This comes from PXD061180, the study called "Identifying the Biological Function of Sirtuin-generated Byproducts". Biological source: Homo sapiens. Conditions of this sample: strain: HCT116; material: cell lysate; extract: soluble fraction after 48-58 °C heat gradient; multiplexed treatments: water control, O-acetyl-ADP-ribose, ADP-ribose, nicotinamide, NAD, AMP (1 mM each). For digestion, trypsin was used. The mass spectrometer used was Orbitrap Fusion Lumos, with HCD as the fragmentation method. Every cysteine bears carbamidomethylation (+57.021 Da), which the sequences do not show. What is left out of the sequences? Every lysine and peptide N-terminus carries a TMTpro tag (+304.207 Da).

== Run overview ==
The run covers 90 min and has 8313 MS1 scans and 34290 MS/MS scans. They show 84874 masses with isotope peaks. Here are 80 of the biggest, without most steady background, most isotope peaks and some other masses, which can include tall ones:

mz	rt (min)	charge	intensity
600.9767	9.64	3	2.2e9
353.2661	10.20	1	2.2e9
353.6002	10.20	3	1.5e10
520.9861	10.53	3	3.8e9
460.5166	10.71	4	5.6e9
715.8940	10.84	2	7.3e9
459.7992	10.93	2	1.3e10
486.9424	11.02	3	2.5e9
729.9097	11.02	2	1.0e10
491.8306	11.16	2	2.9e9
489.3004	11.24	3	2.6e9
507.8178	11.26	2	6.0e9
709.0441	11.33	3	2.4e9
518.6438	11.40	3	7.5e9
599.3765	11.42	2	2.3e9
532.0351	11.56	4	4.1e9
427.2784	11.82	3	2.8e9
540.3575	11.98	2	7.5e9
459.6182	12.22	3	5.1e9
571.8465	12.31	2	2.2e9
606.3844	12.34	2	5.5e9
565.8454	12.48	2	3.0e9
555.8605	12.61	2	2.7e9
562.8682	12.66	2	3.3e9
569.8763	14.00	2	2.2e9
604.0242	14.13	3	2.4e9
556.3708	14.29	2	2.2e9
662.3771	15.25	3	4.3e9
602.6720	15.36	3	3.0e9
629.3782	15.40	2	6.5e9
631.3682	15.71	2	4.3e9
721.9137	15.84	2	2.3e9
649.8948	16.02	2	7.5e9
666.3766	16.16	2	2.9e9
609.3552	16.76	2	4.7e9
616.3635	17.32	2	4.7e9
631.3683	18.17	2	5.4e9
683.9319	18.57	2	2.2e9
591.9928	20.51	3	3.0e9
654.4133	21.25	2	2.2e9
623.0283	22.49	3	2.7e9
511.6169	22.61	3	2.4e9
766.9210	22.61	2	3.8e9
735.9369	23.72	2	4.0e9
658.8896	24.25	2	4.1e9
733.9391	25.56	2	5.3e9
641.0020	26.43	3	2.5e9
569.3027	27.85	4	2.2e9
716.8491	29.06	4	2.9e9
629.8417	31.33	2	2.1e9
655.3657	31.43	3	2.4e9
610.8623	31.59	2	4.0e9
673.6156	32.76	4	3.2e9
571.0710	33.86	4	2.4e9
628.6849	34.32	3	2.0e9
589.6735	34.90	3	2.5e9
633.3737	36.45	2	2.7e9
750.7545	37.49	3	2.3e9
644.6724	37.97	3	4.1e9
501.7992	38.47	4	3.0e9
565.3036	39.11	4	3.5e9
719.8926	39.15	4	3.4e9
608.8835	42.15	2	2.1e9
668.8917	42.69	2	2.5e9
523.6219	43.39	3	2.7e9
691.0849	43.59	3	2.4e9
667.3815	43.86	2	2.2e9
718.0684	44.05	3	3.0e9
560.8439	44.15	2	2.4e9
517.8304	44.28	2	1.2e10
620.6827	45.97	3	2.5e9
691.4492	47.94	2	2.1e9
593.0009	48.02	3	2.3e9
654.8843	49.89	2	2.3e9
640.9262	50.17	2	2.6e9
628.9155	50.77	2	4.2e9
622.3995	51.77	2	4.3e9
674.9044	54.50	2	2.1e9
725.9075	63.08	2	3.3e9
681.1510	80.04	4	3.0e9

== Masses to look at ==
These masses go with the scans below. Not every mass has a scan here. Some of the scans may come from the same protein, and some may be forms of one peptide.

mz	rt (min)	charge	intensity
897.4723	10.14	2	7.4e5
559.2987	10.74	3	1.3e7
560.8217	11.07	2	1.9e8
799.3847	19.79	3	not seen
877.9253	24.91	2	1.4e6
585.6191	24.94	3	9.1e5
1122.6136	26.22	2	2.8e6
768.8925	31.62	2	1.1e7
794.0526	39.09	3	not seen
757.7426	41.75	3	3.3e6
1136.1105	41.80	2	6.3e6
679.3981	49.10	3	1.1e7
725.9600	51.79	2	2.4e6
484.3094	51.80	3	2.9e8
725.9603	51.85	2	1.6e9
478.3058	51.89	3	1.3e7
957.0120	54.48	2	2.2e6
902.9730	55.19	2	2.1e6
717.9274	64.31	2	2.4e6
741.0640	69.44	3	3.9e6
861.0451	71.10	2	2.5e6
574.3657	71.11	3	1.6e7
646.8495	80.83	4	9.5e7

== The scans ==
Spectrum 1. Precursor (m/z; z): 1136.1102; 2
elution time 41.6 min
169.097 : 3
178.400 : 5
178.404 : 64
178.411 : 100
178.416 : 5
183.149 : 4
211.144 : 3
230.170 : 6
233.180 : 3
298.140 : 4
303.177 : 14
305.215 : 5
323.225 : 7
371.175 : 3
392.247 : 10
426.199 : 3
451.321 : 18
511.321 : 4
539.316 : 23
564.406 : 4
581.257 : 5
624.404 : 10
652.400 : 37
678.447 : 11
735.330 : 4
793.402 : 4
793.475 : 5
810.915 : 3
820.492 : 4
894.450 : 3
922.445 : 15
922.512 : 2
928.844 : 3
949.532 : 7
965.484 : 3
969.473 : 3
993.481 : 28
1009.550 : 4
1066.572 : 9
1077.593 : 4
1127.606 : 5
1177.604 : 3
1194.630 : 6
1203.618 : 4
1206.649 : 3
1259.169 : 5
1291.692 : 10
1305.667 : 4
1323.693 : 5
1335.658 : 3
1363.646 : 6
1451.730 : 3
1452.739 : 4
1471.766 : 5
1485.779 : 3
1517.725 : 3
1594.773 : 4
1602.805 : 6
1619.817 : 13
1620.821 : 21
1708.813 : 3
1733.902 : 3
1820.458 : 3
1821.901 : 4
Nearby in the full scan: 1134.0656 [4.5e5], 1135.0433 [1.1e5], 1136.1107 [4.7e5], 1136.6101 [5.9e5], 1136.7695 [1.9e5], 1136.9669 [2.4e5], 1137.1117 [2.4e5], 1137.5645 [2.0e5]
Peak identities: 652.400 -> b3, 539.316 -> b2, 1620.821 -> y12 iso1, 451.321 -> y1, 1619.817 -> y12, 678.447 -> y3, 392.247 -> b1, 624.404 -> a3, 1066.572 -> y7, 949.532 -> b6, 1194.630 -> y8, 1602.805 -> y12-NH3, 305.215 -> tag ion, 1127.606 -> p-NH3^2+, 793.475 -> y4, 298.140 -> internal PAE, 1305.667 -> y9-NH3, 1077.593 -> b7, 820.492 -> b5, 564.406 -> y2, 1009.550 -> y6, 511.321 -> a2, 1452.739 -> y10 iso1, 1177.604 -> y8-NH3, 1451.730 -> y10, 426.199 -> internal PAEQ, 922.512 -> y5
Peptide matches:
1. SFLPAEQQGSEDNLK (99%)
Protein: Biorientation of chromosomes in cell division protein 1-like 1 (BOD1L1, Q8NFC6)

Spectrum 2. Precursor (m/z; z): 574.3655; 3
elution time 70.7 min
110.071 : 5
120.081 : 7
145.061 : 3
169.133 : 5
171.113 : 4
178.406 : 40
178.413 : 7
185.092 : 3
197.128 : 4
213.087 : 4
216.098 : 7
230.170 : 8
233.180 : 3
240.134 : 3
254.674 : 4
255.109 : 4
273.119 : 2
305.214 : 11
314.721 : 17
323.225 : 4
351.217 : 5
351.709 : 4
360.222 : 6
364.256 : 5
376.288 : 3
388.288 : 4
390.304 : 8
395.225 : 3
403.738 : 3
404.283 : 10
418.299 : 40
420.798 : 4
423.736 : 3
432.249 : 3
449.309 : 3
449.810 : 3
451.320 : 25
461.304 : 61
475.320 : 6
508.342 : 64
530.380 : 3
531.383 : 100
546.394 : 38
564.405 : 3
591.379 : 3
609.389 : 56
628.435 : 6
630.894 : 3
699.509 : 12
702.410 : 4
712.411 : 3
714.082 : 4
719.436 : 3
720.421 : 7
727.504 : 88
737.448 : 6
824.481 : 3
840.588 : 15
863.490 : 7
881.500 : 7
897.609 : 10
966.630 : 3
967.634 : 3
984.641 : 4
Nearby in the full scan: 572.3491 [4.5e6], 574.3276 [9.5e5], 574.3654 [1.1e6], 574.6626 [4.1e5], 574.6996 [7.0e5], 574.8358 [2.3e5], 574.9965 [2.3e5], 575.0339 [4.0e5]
Peak identities: 531.383 -> b2, 727.504 -> b4, 508.342 -> y2, 609.389 -> y3, 418.299 -> b1, 451.320 -> y1, 840.588 -> b5, 699.509 -> a4, 305.214 -> tag ion, 897.609 -> b6, 390.304 -> a1, 216.098 -> internal SQ, 881.500 -> y6, 720.421 -> y4-NH3, 863.490 -> y6-H2O, 628.435 -> b3, 737.448 -> y4, 360.222 -> y4-H2O^2+, 169.133 -> internal PV-CO, 255.109 -> internal GSQ-H2O, 254.674 -> y2^2+, 171.113 -> internal LG, 984.641 -> b7, 197.128 -> internal PV, 432.249 -> y6-H2O^2+, 967.634 -> b7-H2O iso1, 145.061 -> internal GS, 591.379 -> y3-H2O, 966.630 -> b7-H2O, 719.436 -> y4-H2O, 824.481 -> y5, 403.738 -> y5-H2O^2+, 273.119 -> internal GSQ
Peptide matches:
1. ILPVLGSQTGK (99%)
Protein: Dual specificity protein phosphatase 12 (DUSP12, Q9UNI6)

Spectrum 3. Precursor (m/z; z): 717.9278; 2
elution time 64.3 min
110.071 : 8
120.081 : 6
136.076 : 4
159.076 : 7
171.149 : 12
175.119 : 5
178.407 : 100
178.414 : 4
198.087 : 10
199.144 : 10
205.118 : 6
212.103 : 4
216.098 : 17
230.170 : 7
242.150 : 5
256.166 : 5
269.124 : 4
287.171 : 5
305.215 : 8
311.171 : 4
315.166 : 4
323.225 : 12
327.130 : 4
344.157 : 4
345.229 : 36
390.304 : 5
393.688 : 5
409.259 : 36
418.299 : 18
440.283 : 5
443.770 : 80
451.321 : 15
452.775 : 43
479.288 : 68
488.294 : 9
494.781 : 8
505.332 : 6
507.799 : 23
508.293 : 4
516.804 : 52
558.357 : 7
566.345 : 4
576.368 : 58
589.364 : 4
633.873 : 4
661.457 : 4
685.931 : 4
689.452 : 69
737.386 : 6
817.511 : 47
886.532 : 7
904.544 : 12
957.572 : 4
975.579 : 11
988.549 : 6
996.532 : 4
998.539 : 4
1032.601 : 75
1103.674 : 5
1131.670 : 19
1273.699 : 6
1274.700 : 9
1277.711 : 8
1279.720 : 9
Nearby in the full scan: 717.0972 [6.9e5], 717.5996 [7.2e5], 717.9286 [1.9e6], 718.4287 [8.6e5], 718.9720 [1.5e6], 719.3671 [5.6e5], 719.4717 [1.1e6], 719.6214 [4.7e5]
Peak identities: 1032.601 -> b8, 689.452 -> b4, 576.368 -> b3, 817.511 -> b5, 1131.670 -> b9, 418.299 -> b1, 216.098 -> internal SAG, 904.544 -> b6, 975.579 -> b7, 198.087 -> internal SAG-H2O, 305.215 -> tag ion, 886.532 -> b6-H2O, 558.357 -> b3-H2O, 205.118 -> y2, 505.332 -> b2, 256.166 -> internal GVV, 1103.674 -> a9, 390.304 -> a1, 957.572 -> b7-H2O, 661.457 -> a4, 344.157 -> internal QSAG, 315.166 -> internal SAGV
Peptide matches:
1. ISALQSAGVVVS (99%)
Protein: Succinate--CoA ligase [ADP/GDP-forming] subunit alpha, mitochondrial (SUCLG1, P53597)

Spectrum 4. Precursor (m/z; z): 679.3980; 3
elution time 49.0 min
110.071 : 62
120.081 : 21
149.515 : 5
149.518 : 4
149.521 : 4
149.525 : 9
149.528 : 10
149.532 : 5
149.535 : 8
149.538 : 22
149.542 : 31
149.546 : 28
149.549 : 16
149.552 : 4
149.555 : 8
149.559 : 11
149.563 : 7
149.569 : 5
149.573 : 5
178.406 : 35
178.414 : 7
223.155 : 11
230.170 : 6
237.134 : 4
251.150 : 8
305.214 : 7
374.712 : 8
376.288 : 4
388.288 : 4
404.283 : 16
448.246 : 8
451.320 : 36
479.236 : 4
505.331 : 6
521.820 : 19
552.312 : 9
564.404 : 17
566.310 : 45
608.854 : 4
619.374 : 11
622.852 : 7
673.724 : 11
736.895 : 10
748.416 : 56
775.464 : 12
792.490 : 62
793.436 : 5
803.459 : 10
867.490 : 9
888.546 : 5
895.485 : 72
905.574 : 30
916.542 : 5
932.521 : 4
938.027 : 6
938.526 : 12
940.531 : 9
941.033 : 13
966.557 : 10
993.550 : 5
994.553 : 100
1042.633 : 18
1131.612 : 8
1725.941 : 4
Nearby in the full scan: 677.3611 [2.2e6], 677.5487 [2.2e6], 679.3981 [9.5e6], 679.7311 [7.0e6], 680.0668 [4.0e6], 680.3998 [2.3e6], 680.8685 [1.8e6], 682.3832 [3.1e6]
Peak identities: 994.553 -> b6, 895.485 -> b5, 792.490 -> y4, 110.071 -> imm(H), 748.416 -> b4, 566.310 -> b7^2+, 451.320 -> y1, 905.574 -> y5, 120.081 -> imm(F), 521.820 -> y6^2+, 1042.633 -> y6, 564.404 -> y2, 404.283 -> b1, 775.464 -> y4-NH3, 673.724 -> p-NH3^3+, 619.374 -> b3, 223.155 -> internal HI-CO, 966.557 -> a6, 736.895 -> b10^2+, 867.490 -> a5, 251.150 -> internal HI, 1131.612 -> b7, 622.852 -> b8^2+, 305.214 -> tag ion, 505.331 -> b2, 793.436 -> b11^2+, 888.546 -> y5-NH3, 376.288 -> a1, 237.134 -> internal VH, 479.236 -> internal HINN
Peptide matches:
1. VTNEFVHINNLK (99%)
Protein: Serine/threonine-protein phosphatase 6 catalytic subunit (PPP6C, O00743)

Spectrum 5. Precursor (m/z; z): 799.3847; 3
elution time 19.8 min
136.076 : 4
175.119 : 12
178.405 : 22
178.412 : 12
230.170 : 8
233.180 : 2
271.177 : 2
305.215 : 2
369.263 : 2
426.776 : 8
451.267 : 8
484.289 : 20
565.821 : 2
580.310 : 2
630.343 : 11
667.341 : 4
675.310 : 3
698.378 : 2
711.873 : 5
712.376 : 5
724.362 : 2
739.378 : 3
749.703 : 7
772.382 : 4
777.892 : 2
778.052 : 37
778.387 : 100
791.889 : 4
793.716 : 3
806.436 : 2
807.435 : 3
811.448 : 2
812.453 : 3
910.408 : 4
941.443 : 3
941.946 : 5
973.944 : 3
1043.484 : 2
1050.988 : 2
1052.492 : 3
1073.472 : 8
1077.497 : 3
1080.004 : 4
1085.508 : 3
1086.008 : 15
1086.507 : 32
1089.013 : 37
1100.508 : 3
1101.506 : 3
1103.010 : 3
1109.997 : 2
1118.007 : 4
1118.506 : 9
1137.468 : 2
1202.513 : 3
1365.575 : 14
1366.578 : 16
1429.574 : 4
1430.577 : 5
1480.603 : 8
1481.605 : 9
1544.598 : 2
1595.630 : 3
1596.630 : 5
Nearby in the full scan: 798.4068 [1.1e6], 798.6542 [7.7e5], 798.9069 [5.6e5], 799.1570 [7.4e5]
Peak identities: 778.387 -> p-CH4SO^3+ iso1, 778.052 -> p-CH4SO^3+, 484.289 -> b3^2+, 1366.578 -> y10-CH4SO iso1, 1365.575 -> y10-CH4SO, 175.119 -> y1, 630.343 -> b5^2+, 1481.605 -> y11-CH4SO iso1, 451.267 -> y3, 1073.472 -> y8-CH4SO, 1480.603 -> y11-CH4SO, 426.776 -> b2^2+, 1596.630 -> y12-CH4SO iso1, 1430.577 -> y10 iso1, 712.376 -> b6^2+ iso1, 711.873 -> b6^2+, 1429.574 -> y10, 136.076 -> imm(Y), 910.408 -> y7-CH4SO, 667.341 -> y5, 791.889 -> b7^2+, 1103.010 -> b12-NH3^2+, 793.716 -> p-NH3^3+, 1595.630 -> y12-CH4SO, 1202.513 -> y9-CH4SO, 580.310 -> y4, 369.263 -> b1^2+, 565.821 -> b4^2+, 305.215 -> tag ion, 1544.598 -> y11, 1137.468 -> y8, 271.177 -> y2-NH3
Peptide matches:
1. KDDYEYCM(ox)SEYLR (99%)
Protein: Geranylgeranyl transferase type-2 subunit beta (RABGGTB, P53611)

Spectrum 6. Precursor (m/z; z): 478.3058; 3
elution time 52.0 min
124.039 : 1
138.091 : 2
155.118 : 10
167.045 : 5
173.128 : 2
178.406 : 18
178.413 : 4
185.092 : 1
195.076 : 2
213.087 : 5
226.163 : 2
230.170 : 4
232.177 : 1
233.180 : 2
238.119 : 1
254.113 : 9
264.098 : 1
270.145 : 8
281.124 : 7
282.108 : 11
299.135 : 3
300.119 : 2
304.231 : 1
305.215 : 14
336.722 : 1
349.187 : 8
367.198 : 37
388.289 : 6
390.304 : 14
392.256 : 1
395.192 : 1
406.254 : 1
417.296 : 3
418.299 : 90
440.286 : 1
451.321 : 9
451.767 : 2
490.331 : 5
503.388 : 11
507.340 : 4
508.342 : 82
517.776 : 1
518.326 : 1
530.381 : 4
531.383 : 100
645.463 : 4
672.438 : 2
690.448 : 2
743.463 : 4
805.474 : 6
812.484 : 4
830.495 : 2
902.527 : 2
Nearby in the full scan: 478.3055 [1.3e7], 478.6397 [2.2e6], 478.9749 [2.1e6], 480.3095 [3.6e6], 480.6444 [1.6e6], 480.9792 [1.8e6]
Peak identities: 531.383 -> b2, 418.299 -> b1, 508.342 -> y2, 390.304 -> a1, 305.215 -> tag ion, 503.388 -> a2, 282.108 -> internal PDS(-h2o), 451.321 -> y1, 805.474 -> y5, 490.331 -> y2-H2O, 213.087 -> internal PD, 743.463 -> b4, 812.484 -> b5, 902.527 -> y6, 451.767 -> y6^2+, 672.438 -> y4-H2O, 226.163 -> y1^2+, 690.448 -> y4, 264.098 -> internal PDS(-h2o)-H2O, 336.722 -> y4-H2O^2+, 185.092 -> internal PD-CO, 395.192 -> internal IPDS(-h2o)
Peptide matches:
1. LIPDS(-h2o)IGK (70%)
2. something unlisted (30%)
Protein: Small ribosomal subunit protein eS1 (RPS3A, P61247), if the peptide is right

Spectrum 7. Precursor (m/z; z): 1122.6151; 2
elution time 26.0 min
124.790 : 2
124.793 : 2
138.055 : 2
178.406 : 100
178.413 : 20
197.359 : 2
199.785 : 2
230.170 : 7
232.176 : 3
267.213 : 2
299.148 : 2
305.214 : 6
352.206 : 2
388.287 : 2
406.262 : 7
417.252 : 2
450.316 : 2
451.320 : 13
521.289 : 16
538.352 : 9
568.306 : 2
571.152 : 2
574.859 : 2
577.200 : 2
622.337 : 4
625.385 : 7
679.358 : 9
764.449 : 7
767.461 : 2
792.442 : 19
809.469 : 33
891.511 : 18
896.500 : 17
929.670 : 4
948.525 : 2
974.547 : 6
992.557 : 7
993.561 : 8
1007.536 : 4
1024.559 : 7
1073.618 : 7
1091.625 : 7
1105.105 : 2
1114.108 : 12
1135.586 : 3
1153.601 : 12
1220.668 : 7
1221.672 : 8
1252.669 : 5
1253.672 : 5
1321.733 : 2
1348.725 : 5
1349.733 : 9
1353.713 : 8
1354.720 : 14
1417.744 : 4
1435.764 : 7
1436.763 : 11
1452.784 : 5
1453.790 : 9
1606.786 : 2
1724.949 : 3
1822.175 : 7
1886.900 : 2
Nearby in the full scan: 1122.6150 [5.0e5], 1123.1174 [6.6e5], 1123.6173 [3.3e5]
Peak identities: 809.469 -> y5, 792.442 -> b5, 891.511 -> b6, 896.500 -> y6, 521.289 -> b2, 1354.720 -> y10 iso1, 451.320 -> y1, 1153.601 -> y8, 1114.108 -> p-NH3^2+, 1436.763 -> b11 iso1, 679.358 -> b4, 538.352 -> y2, 1353.713 -> y10, 1221.672 -> b9 iso1, 993.561 -> b7 iso1, 1073.618 -> b8-H2O, 406.262 -> b1, 1220.668 -> b9, 992.557 -> b7, 764.449 -> a5, 625.385 -> y3, 1435.764 -> b11, 1091.625 -> b8, 1024.559 -> y7, 305.214 -> tag ion, 974.547 -> b7-H2O, 1253.672 -> y9 iso1, 1348.725 -> b10, 1252.669 -> y9, 1452.784 -> y11, 1417.744 -> b11-H2O, 1007.536 -> y7-NH3, 622.337 -> b3, 1135.586 -> y8-H2O
Peptide matches:
1. TDTGIVTVEQSPSSSK (99%)
Protein: Biorientation of chromosomes in cell division protein 1-like 1 (BOD1L1, Q8NFC6)

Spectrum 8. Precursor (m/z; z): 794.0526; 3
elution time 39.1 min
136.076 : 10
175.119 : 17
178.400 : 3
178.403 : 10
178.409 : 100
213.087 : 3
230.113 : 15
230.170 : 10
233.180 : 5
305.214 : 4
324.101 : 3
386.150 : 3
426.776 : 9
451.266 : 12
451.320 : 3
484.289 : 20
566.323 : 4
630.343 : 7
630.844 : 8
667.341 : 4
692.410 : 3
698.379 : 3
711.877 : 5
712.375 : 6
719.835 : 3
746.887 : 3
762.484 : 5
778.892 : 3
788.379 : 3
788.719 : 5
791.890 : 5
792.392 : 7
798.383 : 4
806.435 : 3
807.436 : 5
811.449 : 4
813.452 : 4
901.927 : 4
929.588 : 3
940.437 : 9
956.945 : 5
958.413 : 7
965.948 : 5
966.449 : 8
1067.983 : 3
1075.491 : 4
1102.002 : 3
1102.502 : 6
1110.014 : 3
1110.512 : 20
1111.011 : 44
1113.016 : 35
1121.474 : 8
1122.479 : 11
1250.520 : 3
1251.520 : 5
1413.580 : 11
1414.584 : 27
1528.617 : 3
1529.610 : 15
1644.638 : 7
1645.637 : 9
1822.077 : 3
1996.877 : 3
Compared with scan 5, the neutral mass is about 16.00 Da lighter. Recurring here: that scan's b2^2+, b3^2+, b5^2+, b6^2+, b7^2+, y1, y3 and y5. Moved by the same mass: that scan's y8 to 1121.474, y10 to 1413.580, y11 to 1528.617.
Peak identities: 484.289 -> b3^2+, 175.119 -> y1, 451.266 -> y3, 1413.580 -> y10, 136.076 -> imm(Y), 426.776 -> b2^2+, 630.844 -> b5^2+ iso1, 1121.474 -> y8, 958.413 -> y7, 792.392 -> b7^2+ iso1, 630.343 -> b5^2+, 712.375 -> b6^2+ iso1, 788.719 -> p-NH3^3+ iso1, 711.877 -> b6^2+, 791.890 -> b7^2+, 305.214 -> tag ion, 798.383 -> y6, 667.341 -> y5, 1250.520 -> y9, 788.379 -> p-NH3^3+, 1528.617 -> y11
Peptide matches:
1. KDDYEYCMSEYLR (99%)
Protein: Geranylgeranyl transferase type-2 subunit beta (RABGGTB, P53611)

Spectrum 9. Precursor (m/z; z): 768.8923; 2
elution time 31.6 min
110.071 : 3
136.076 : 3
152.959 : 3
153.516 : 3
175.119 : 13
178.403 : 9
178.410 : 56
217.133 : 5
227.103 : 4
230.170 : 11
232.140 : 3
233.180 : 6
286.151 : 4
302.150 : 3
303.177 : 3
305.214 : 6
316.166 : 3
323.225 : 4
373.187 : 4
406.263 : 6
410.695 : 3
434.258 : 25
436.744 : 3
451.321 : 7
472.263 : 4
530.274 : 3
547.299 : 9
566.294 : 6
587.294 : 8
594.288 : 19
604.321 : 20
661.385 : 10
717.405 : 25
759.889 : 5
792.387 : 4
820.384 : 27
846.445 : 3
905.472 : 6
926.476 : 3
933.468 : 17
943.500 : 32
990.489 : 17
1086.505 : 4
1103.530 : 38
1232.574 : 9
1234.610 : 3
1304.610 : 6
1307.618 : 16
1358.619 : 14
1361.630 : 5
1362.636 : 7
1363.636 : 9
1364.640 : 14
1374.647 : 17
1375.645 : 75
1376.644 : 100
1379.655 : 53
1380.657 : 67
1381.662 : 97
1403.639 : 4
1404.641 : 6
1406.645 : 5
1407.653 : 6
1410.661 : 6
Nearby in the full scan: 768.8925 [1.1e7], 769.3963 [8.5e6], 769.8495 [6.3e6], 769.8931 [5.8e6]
Peak identities: 1103.530 -> y10, 943.500 -> y9, 820.384 -> b4, 434.258 -> b1, 717.405 -> y7, 604.321 -> y6, 594.288 -> b2, 990.489 -> b6, 933.468 -> b5, 175.119 -> y1, 547.299 -> y5, 587.294 -> y6-NH3, 566.294 -> a2, 406.263 -> a1, 305.214 -> tag ion, 905.472 -> a5, 759.889 -> p-H2O^2+, 286.151 -> y3-NH3, 1086.505 -> y10-NH3, 792.387 -> a4, 373.187 -> internal GPFA, 232.140 -> y2, 846.445 -> y8, 1234.610 -> b8, 926.476 -> y9-NH3, 530.274 -> y5-NH3, 302.150 -> internal GPF, 303.177 -> y3, 316.166 -> internal PFA
Peptide matches:
1. ECPEIGPFAGR (99%)
Protein: Biorientation of chromosomes in cell division protein 1-like 1 (BOD1L1, Q8NFC6)

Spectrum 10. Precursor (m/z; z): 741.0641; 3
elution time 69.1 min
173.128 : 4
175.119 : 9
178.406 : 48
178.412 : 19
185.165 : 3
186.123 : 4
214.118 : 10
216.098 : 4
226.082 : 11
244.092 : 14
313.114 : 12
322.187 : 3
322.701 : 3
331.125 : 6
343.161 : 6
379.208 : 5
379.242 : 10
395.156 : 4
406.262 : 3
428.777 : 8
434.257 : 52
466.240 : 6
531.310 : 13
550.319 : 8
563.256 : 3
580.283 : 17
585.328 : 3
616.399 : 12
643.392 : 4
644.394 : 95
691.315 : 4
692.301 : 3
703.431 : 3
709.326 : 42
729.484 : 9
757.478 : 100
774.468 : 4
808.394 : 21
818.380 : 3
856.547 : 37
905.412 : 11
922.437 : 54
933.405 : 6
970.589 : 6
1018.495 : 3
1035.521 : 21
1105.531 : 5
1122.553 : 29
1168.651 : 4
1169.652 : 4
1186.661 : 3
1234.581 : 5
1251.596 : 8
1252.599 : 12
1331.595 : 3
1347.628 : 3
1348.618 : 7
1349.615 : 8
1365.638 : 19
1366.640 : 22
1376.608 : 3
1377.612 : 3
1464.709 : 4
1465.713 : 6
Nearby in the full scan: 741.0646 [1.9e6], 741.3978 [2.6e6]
Peak identities: 757.478 -> b4, 644.394 -> b3, 922.437 -> y8, 434.257 -> b1, 709.326 -> y6, 856.547 -> b5, 1122.553 -> y10, 1366.640 -> y12 iso1, 1035.521 -> y9, 808.394 -> y7, 1365.638 -> y12, 580.283 -> y5, 244.092 -> internal NE, 531.310 -> b2, 313.114 -> internal NES-H2O, 616.399 -> a3, 1252.599 -> y11 iso1, 905.412 -> y8-NH3, 226.082 -> internal NE-H2O, 214.118 -> internal VN, 175.119 -> y1, 729.484 -> a4, 1251.596 -> y11, 1349.615 -> y12-NH3 iso1, 1348.618 -> y12-NH3, 343.161 -> internal VNE, 466.240 -> y4, 331.125 -> internal NES, 970.589 -> b6, 1465.713 -> y13 iso1, 1105.531 -> y10-NH3, 379.208 -> y3, 691.315 -> y6-H2O, 186.123 -> internal VN-CO, 1169.652 -> b8-H2O iso1, 1168.651 -> b8-H2O, 216.098 -> internal NE-CO, 1464.709 -> y13, 563.256 -> y5-NH3, 1018.495 -> y9-NH3, 1347.628 -> y12-H2O, 322.187 -> y2, 406.262 -> a1, 1186.661 -> b8, 692.301 -> y6-NH3
Peptide matches:
1. EPLLVNESLNVENSGFR (99%)
Protein: Biorientation of chromosomes in cell division protein 1-like 1 (BOD1L1, Q8NFC6)

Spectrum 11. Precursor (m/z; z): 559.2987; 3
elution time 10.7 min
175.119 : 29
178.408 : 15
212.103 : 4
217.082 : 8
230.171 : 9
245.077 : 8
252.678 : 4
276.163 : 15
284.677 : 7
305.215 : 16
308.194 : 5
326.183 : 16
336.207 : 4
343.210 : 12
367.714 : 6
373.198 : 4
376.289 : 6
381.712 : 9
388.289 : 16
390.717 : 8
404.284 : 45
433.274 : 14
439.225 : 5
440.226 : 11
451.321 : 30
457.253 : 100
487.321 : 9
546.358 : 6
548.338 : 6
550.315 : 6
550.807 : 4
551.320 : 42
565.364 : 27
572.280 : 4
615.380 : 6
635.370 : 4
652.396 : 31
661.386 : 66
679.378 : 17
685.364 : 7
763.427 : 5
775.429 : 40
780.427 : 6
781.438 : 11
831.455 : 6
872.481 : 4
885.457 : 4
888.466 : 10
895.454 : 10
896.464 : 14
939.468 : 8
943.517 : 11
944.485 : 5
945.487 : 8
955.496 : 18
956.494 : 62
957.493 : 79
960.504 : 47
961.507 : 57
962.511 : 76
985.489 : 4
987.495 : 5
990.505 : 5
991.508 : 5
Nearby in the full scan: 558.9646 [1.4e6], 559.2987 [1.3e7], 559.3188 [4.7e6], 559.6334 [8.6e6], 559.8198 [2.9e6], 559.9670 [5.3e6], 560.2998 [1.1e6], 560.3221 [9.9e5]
Peak identities: 961.507 -> b6-CH4SO iso1, 960.504 -> b6-CH4SO, 404.284 -> b1, 551.320 -> b2, 652.396 -> y3, 451.321 -> y1, 565.364 -> y2, 679.378 -> b3, 305.215 -> tag ion, 896.464 -> y5, 440.226 -> y5-NH3^2+, 781.438 -> y4, 895.454 -> b5, 487.321 -> b2-CH4SO, 780.427 -> b4, 376.289 -> a1, 615.380 -> b3-CH4SO, 548.338 -> y2-NH3, 831.455 -> b5-CH4SO, 763.427 -> y4-H2O, 635.370 -> y3-NH3
Peptide matches:
1. VM(ox)QTDESNK (99%)
Protein: Biorientation of chromosomes in cell division protein 1-like 1 (BOD1L1, Q8NFC6)

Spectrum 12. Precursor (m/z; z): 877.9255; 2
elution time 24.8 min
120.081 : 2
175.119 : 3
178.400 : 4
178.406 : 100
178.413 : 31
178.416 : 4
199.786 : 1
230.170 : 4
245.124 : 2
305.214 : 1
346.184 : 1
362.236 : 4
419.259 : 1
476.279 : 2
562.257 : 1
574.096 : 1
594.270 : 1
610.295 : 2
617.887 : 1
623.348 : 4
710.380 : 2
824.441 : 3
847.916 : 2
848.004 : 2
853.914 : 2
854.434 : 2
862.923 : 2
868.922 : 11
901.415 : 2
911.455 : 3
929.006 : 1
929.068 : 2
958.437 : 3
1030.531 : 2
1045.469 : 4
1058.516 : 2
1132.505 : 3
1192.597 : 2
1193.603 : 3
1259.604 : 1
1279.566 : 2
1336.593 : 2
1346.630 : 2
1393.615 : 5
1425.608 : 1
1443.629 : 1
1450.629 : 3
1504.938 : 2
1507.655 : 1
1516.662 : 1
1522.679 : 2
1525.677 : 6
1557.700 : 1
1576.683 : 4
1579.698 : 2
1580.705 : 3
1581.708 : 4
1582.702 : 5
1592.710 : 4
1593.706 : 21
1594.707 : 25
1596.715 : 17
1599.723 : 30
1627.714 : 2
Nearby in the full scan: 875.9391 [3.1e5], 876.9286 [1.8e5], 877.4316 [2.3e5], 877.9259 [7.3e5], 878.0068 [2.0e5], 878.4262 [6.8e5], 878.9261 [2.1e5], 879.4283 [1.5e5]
Peak identities: 868.922 -> p-H2O^2+, 1393.615 -> y15, 1045.469 -> y11, 362.236 -> b1, 623.348 -> b4, 911.455 -> b8, 175.119 -> y1, 1132.505 -> y12, 958.437 -> y10, 710.380 -> b5, 120.081 -> imm(F), 1336.593 -> y14, 245.124 -> y2-NH3, 1058.516 -> b9, 1346.630 -> b13, 610.295 -> y6, 1030.531 -> a9, 1279.566 -> y13, 476.279 -> b3, 901.415 -> y9, 854.434 -> b7, 1259.604 -> b12, 305.214 -> tag ion, 419.259 -> b2
Peptide matches:
1. GGGFSSGGFSGGSFSR (99%)
Protein: Keratin, type I cytoskeletal 10 (KRT10, P13645) (or a close relative), a common contaminant

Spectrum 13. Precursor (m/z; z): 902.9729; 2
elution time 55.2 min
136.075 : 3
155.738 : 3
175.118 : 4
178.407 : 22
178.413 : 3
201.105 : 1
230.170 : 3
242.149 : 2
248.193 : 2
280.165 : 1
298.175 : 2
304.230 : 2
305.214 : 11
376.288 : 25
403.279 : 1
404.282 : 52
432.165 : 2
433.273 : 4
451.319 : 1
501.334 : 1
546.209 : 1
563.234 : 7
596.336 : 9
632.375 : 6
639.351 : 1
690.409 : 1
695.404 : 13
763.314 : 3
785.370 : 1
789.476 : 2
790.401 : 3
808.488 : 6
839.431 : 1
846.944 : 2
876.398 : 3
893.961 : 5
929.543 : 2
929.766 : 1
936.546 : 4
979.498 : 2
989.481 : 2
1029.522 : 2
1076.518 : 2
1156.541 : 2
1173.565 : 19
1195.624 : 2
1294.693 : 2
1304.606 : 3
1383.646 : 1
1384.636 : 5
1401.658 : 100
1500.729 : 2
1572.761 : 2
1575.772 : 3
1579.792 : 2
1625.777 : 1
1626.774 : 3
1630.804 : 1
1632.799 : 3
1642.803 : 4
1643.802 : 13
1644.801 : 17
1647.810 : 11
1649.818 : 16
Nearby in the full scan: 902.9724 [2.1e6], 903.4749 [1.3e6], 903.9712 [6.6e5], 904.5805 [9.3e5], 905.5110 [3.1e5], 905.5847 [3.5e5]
Peak identities: 1401.658 -> y12, 404.282 -> b1, 376.288 -> a1, 1173.565 -> y10, 305.214 -> tag ion, 563.234 -> y4, 632.375 -> b3, 1384.636 -> y12-NH3, 893.961 -> p-H2O^2+, 175.118 -> y1, 763.314 -> y6, 876.398 -> y7, 1304.606 -> y11, 1156.541 -> y10-NH3, 929.543 -> b6, 989.481 -> y8, 298.175 -> internal PSL, 432.165 -> y3-NH3, 1076.518 -> y9, 1383.646 -> y12-H2O, 639.351 -> internal PMPSLI, 280.165 -> internal PSL-H2O, 546.209 -> y4-NH3, 501.334 -> b2
Peptide matches:
1. VPMPSLIAENNCR (99%)
Protein: Biorientation of chromosomes in cell division protein 1-like 1 (BOD1L1, Q8NFC6)

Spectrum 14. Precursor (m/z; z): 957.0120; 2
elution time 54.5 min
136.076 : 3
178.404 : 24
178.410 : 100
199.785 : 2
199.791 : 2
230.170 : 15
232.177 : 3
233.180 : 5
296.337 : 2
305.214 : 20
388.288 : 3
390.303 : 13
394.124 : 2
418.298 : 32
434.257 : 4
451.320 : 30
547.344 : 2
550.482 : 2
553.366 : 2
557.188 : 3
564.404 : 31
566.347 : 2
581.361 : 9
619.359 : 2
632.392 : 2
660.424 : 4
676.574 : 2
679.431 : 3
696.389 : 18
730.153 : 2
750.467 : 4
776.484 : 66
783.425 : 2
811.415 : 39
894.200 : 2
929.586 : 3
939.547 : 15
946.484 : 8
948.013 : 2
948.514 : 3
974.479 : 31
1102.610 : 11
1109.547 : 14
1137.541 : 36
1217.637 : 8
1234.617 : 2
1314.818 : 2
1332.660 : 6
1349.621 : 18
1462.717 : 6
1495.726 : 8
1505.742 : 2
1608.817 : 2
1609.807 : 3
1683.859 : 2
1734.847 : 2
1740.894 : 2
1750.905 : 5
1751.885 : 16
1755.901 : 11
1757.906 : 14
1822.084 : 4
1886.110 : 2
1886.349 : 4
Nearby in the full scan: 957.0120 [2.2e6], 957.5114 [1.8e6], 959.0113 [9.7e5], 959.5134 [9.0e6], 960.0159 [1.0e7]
Peak identities: 776.484 -> y4, 811.415 -> b4, 1137.541 -> b6, 418.298 -> b1, 564.404 -> y2, 974.479 -> b5, 451.320 -> y1, 305.214 -> tag ion, 696.389 -> b3, 1349.621 -> b8, 939.547 -> y5, 1109.547 -> a6, 390.303 -> a1, 1102.610 -> y6, 581.361 -> b2, 1495.726 -> y9, 946.484 -> a5, 1217.637 -> y7, 1462.717 -> b9, 1332.660 -> y8, 679.431 -> y3, 136.076 -> imm(Y), 948.514 -> p-H2O^2+ iso1, 557.188 -> internal YDDY, 394.124 -> internal YDD, 948.013 -> p-H2O^2+, 783.425 -> a4, 553.366 -> a2
Peptide matches:
1. IYDDYYPDLK (99%)
Protein: Coxsackievirus and adenovirus receptor (CXADR, P78310)

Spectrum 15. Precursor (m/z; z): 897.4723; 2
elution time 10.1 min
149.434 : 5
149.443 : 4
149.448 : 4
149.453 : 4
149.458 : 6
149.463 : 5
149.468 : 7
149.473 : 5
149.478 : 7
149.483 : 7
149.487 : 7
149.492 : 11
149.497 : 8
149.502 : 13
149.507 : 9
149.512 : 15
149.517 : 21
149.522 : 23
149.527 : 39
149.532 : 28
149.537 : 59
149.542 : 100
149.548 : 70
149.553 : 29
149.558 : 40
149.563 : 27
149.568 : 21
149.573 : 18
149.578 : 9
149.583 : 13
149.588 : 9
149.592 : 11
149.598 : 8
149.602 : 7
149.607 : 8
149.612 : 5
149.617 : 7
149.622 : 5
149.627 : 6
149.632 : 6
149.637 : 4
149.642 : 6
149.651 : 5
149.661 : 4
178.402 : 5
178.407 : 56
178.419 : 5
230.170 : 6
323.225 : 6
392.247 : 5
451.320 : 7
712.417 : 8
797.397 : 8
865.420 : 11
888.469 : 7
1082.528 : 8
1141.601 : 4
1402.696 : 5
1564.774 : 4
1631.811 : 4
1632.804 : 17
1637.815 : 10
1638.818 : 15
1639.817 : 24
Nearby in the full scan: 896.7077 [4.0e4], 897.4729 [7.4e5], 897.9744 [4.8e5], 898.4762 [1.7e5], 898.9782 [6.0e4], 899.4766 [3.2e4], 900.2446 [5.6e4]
Peak identities: 712.417 -> y4, 797.397 -> b6, 1082.528 -> b9, 888.469 -> p-H2O^2+, 451.320 -> y1, 1402.696 -> y12, 392.247 -> b1, 1141.601 -> y9
Peptide matches:
1. SSSSGSVGESSSK (90%)
Protein: Keratin, type I cytoskeletal 10 (KRT10, P13645) (or a close relative), a common contaminant

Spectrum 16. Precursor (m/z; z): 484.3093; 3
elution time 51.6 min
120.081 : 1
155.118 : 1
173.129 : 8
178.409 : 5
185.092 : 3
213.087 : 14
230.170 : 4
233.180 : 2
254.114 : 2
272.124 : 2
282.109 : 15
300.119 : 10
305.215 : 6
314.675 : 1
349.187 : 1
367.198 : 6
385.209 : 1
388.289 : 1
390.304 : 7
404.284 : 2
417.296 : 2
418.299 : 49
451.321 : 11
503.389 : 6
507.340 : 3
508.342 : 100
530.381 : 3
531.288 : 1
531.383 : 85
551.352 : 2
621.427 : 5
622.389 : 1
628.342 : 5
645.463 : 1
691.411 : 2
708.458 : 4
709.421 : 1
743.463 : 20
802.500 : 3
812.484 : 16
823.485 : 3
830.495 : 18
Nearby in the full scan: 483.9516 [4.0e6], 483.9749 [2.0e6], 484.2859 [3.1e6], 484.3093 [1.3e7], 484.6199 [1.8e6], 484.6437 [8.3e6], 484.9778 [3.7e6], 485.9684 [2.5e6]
Peak identities: 508.342 -> y2, 531.383 -> b2, 418.299 -> b1, 743.463 -> b4, 830.495 -> b5, 812.484 -> b5-H2O, 282.109 -> internal PDS-H2O, 213.087 -> internal PD, 451.321 -> y1, 300.119 -> internal PDS, 390.304 -> a1, 503.389 -> a2, 305.215 -> tag ion, 621.427 -> y3, 708.458 -> y4, 185.092 -> internal PD-CO, 823.485 -> y5, 802.500 -> a5
Peptide matches:
1. LIPDSIGK (99%)
Protein: Small ribosomal subunit protein eS1 (RPS3A, P61247)

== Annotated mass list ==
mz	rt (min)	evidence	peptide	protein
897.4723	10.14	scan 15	SSSSGSVGESSSK	KRT10 (or a close relative), a contaminant
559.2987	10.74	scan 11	VM(ox)QTDESNK	BOD1L1
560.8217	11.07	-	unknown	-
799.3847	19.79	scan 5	KDDYEYCM(ox)SEYLR	RABGGTB
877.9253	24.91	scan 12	GGGFSSGGFSGGSFSR	KRT10 (or a close relative), a contaminant
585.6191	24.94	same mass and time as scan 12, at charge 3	GGGFSSGGFSGGSFSR	KRT10 (or a close relative), a contaminant
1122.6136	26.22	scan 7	TDTGIVTVEQSPSSSK	BOD1L1
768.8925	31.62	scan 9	ECPEIGPFAGR	BOD1L1
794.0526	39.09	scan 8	KDDYEYCMSEYLR	RABGGTB
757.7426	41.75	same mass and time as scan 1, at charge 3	SFLPAEQQGSEDNLK	BOD1L1
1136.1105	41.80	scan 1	SFLPAEQQGSEDNLK	BOD1L1
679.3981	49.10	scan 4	VTNEFVHINNLK	PPP6C
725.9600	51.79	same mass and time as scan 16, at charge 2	LIPDSIGK	RPS3A
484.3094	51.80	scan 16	LIPDSIGK	RPS3A
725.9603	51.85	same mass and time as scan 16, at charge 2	LIPDSIGK	RPS3A
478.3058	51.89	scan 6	LIPDS(-h2o)IGK (uncertain)	RPS3A, if the peptide is right
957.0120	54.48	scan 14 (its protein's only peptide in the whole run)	IYDDYYPDLK	CXADR (rests on one peptide)
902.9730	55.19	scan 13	VPMPSLIAENNCR	BOD1L1
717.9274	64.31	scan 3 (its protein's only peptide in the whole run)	ISALQSAGVVVS	SUCLG1 (rests on one peptide)
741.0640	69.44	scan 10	EPLLVNESLNVENSGFR	BOD1L1
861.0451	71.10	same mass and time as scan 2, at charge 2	ILPVLGSQTGK	DUSP12
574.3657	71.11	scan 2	ILPVLGSQTGK	DUSP12
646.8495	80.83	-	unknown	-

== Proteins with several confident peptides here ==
- Scans 1, 7, 9, 10, 11 and 13: 6 peptides of Biorientation of chromosomes in cell division protein 1-like 1 (BOD1L1, Q8NFC6). These scans cover residues 2373-2385, 2437-2447, 2550-2564, 2707-2723, 2895-2910 and 2913-2921 of its 3051 residues.
- Scans 12 and 15: 2 peptides of Keratin, type I cytoskeletal 10 (KRT10, P13645), a common contaminant. These scans cover residues 44-59 and 568-580 of its 584 residues.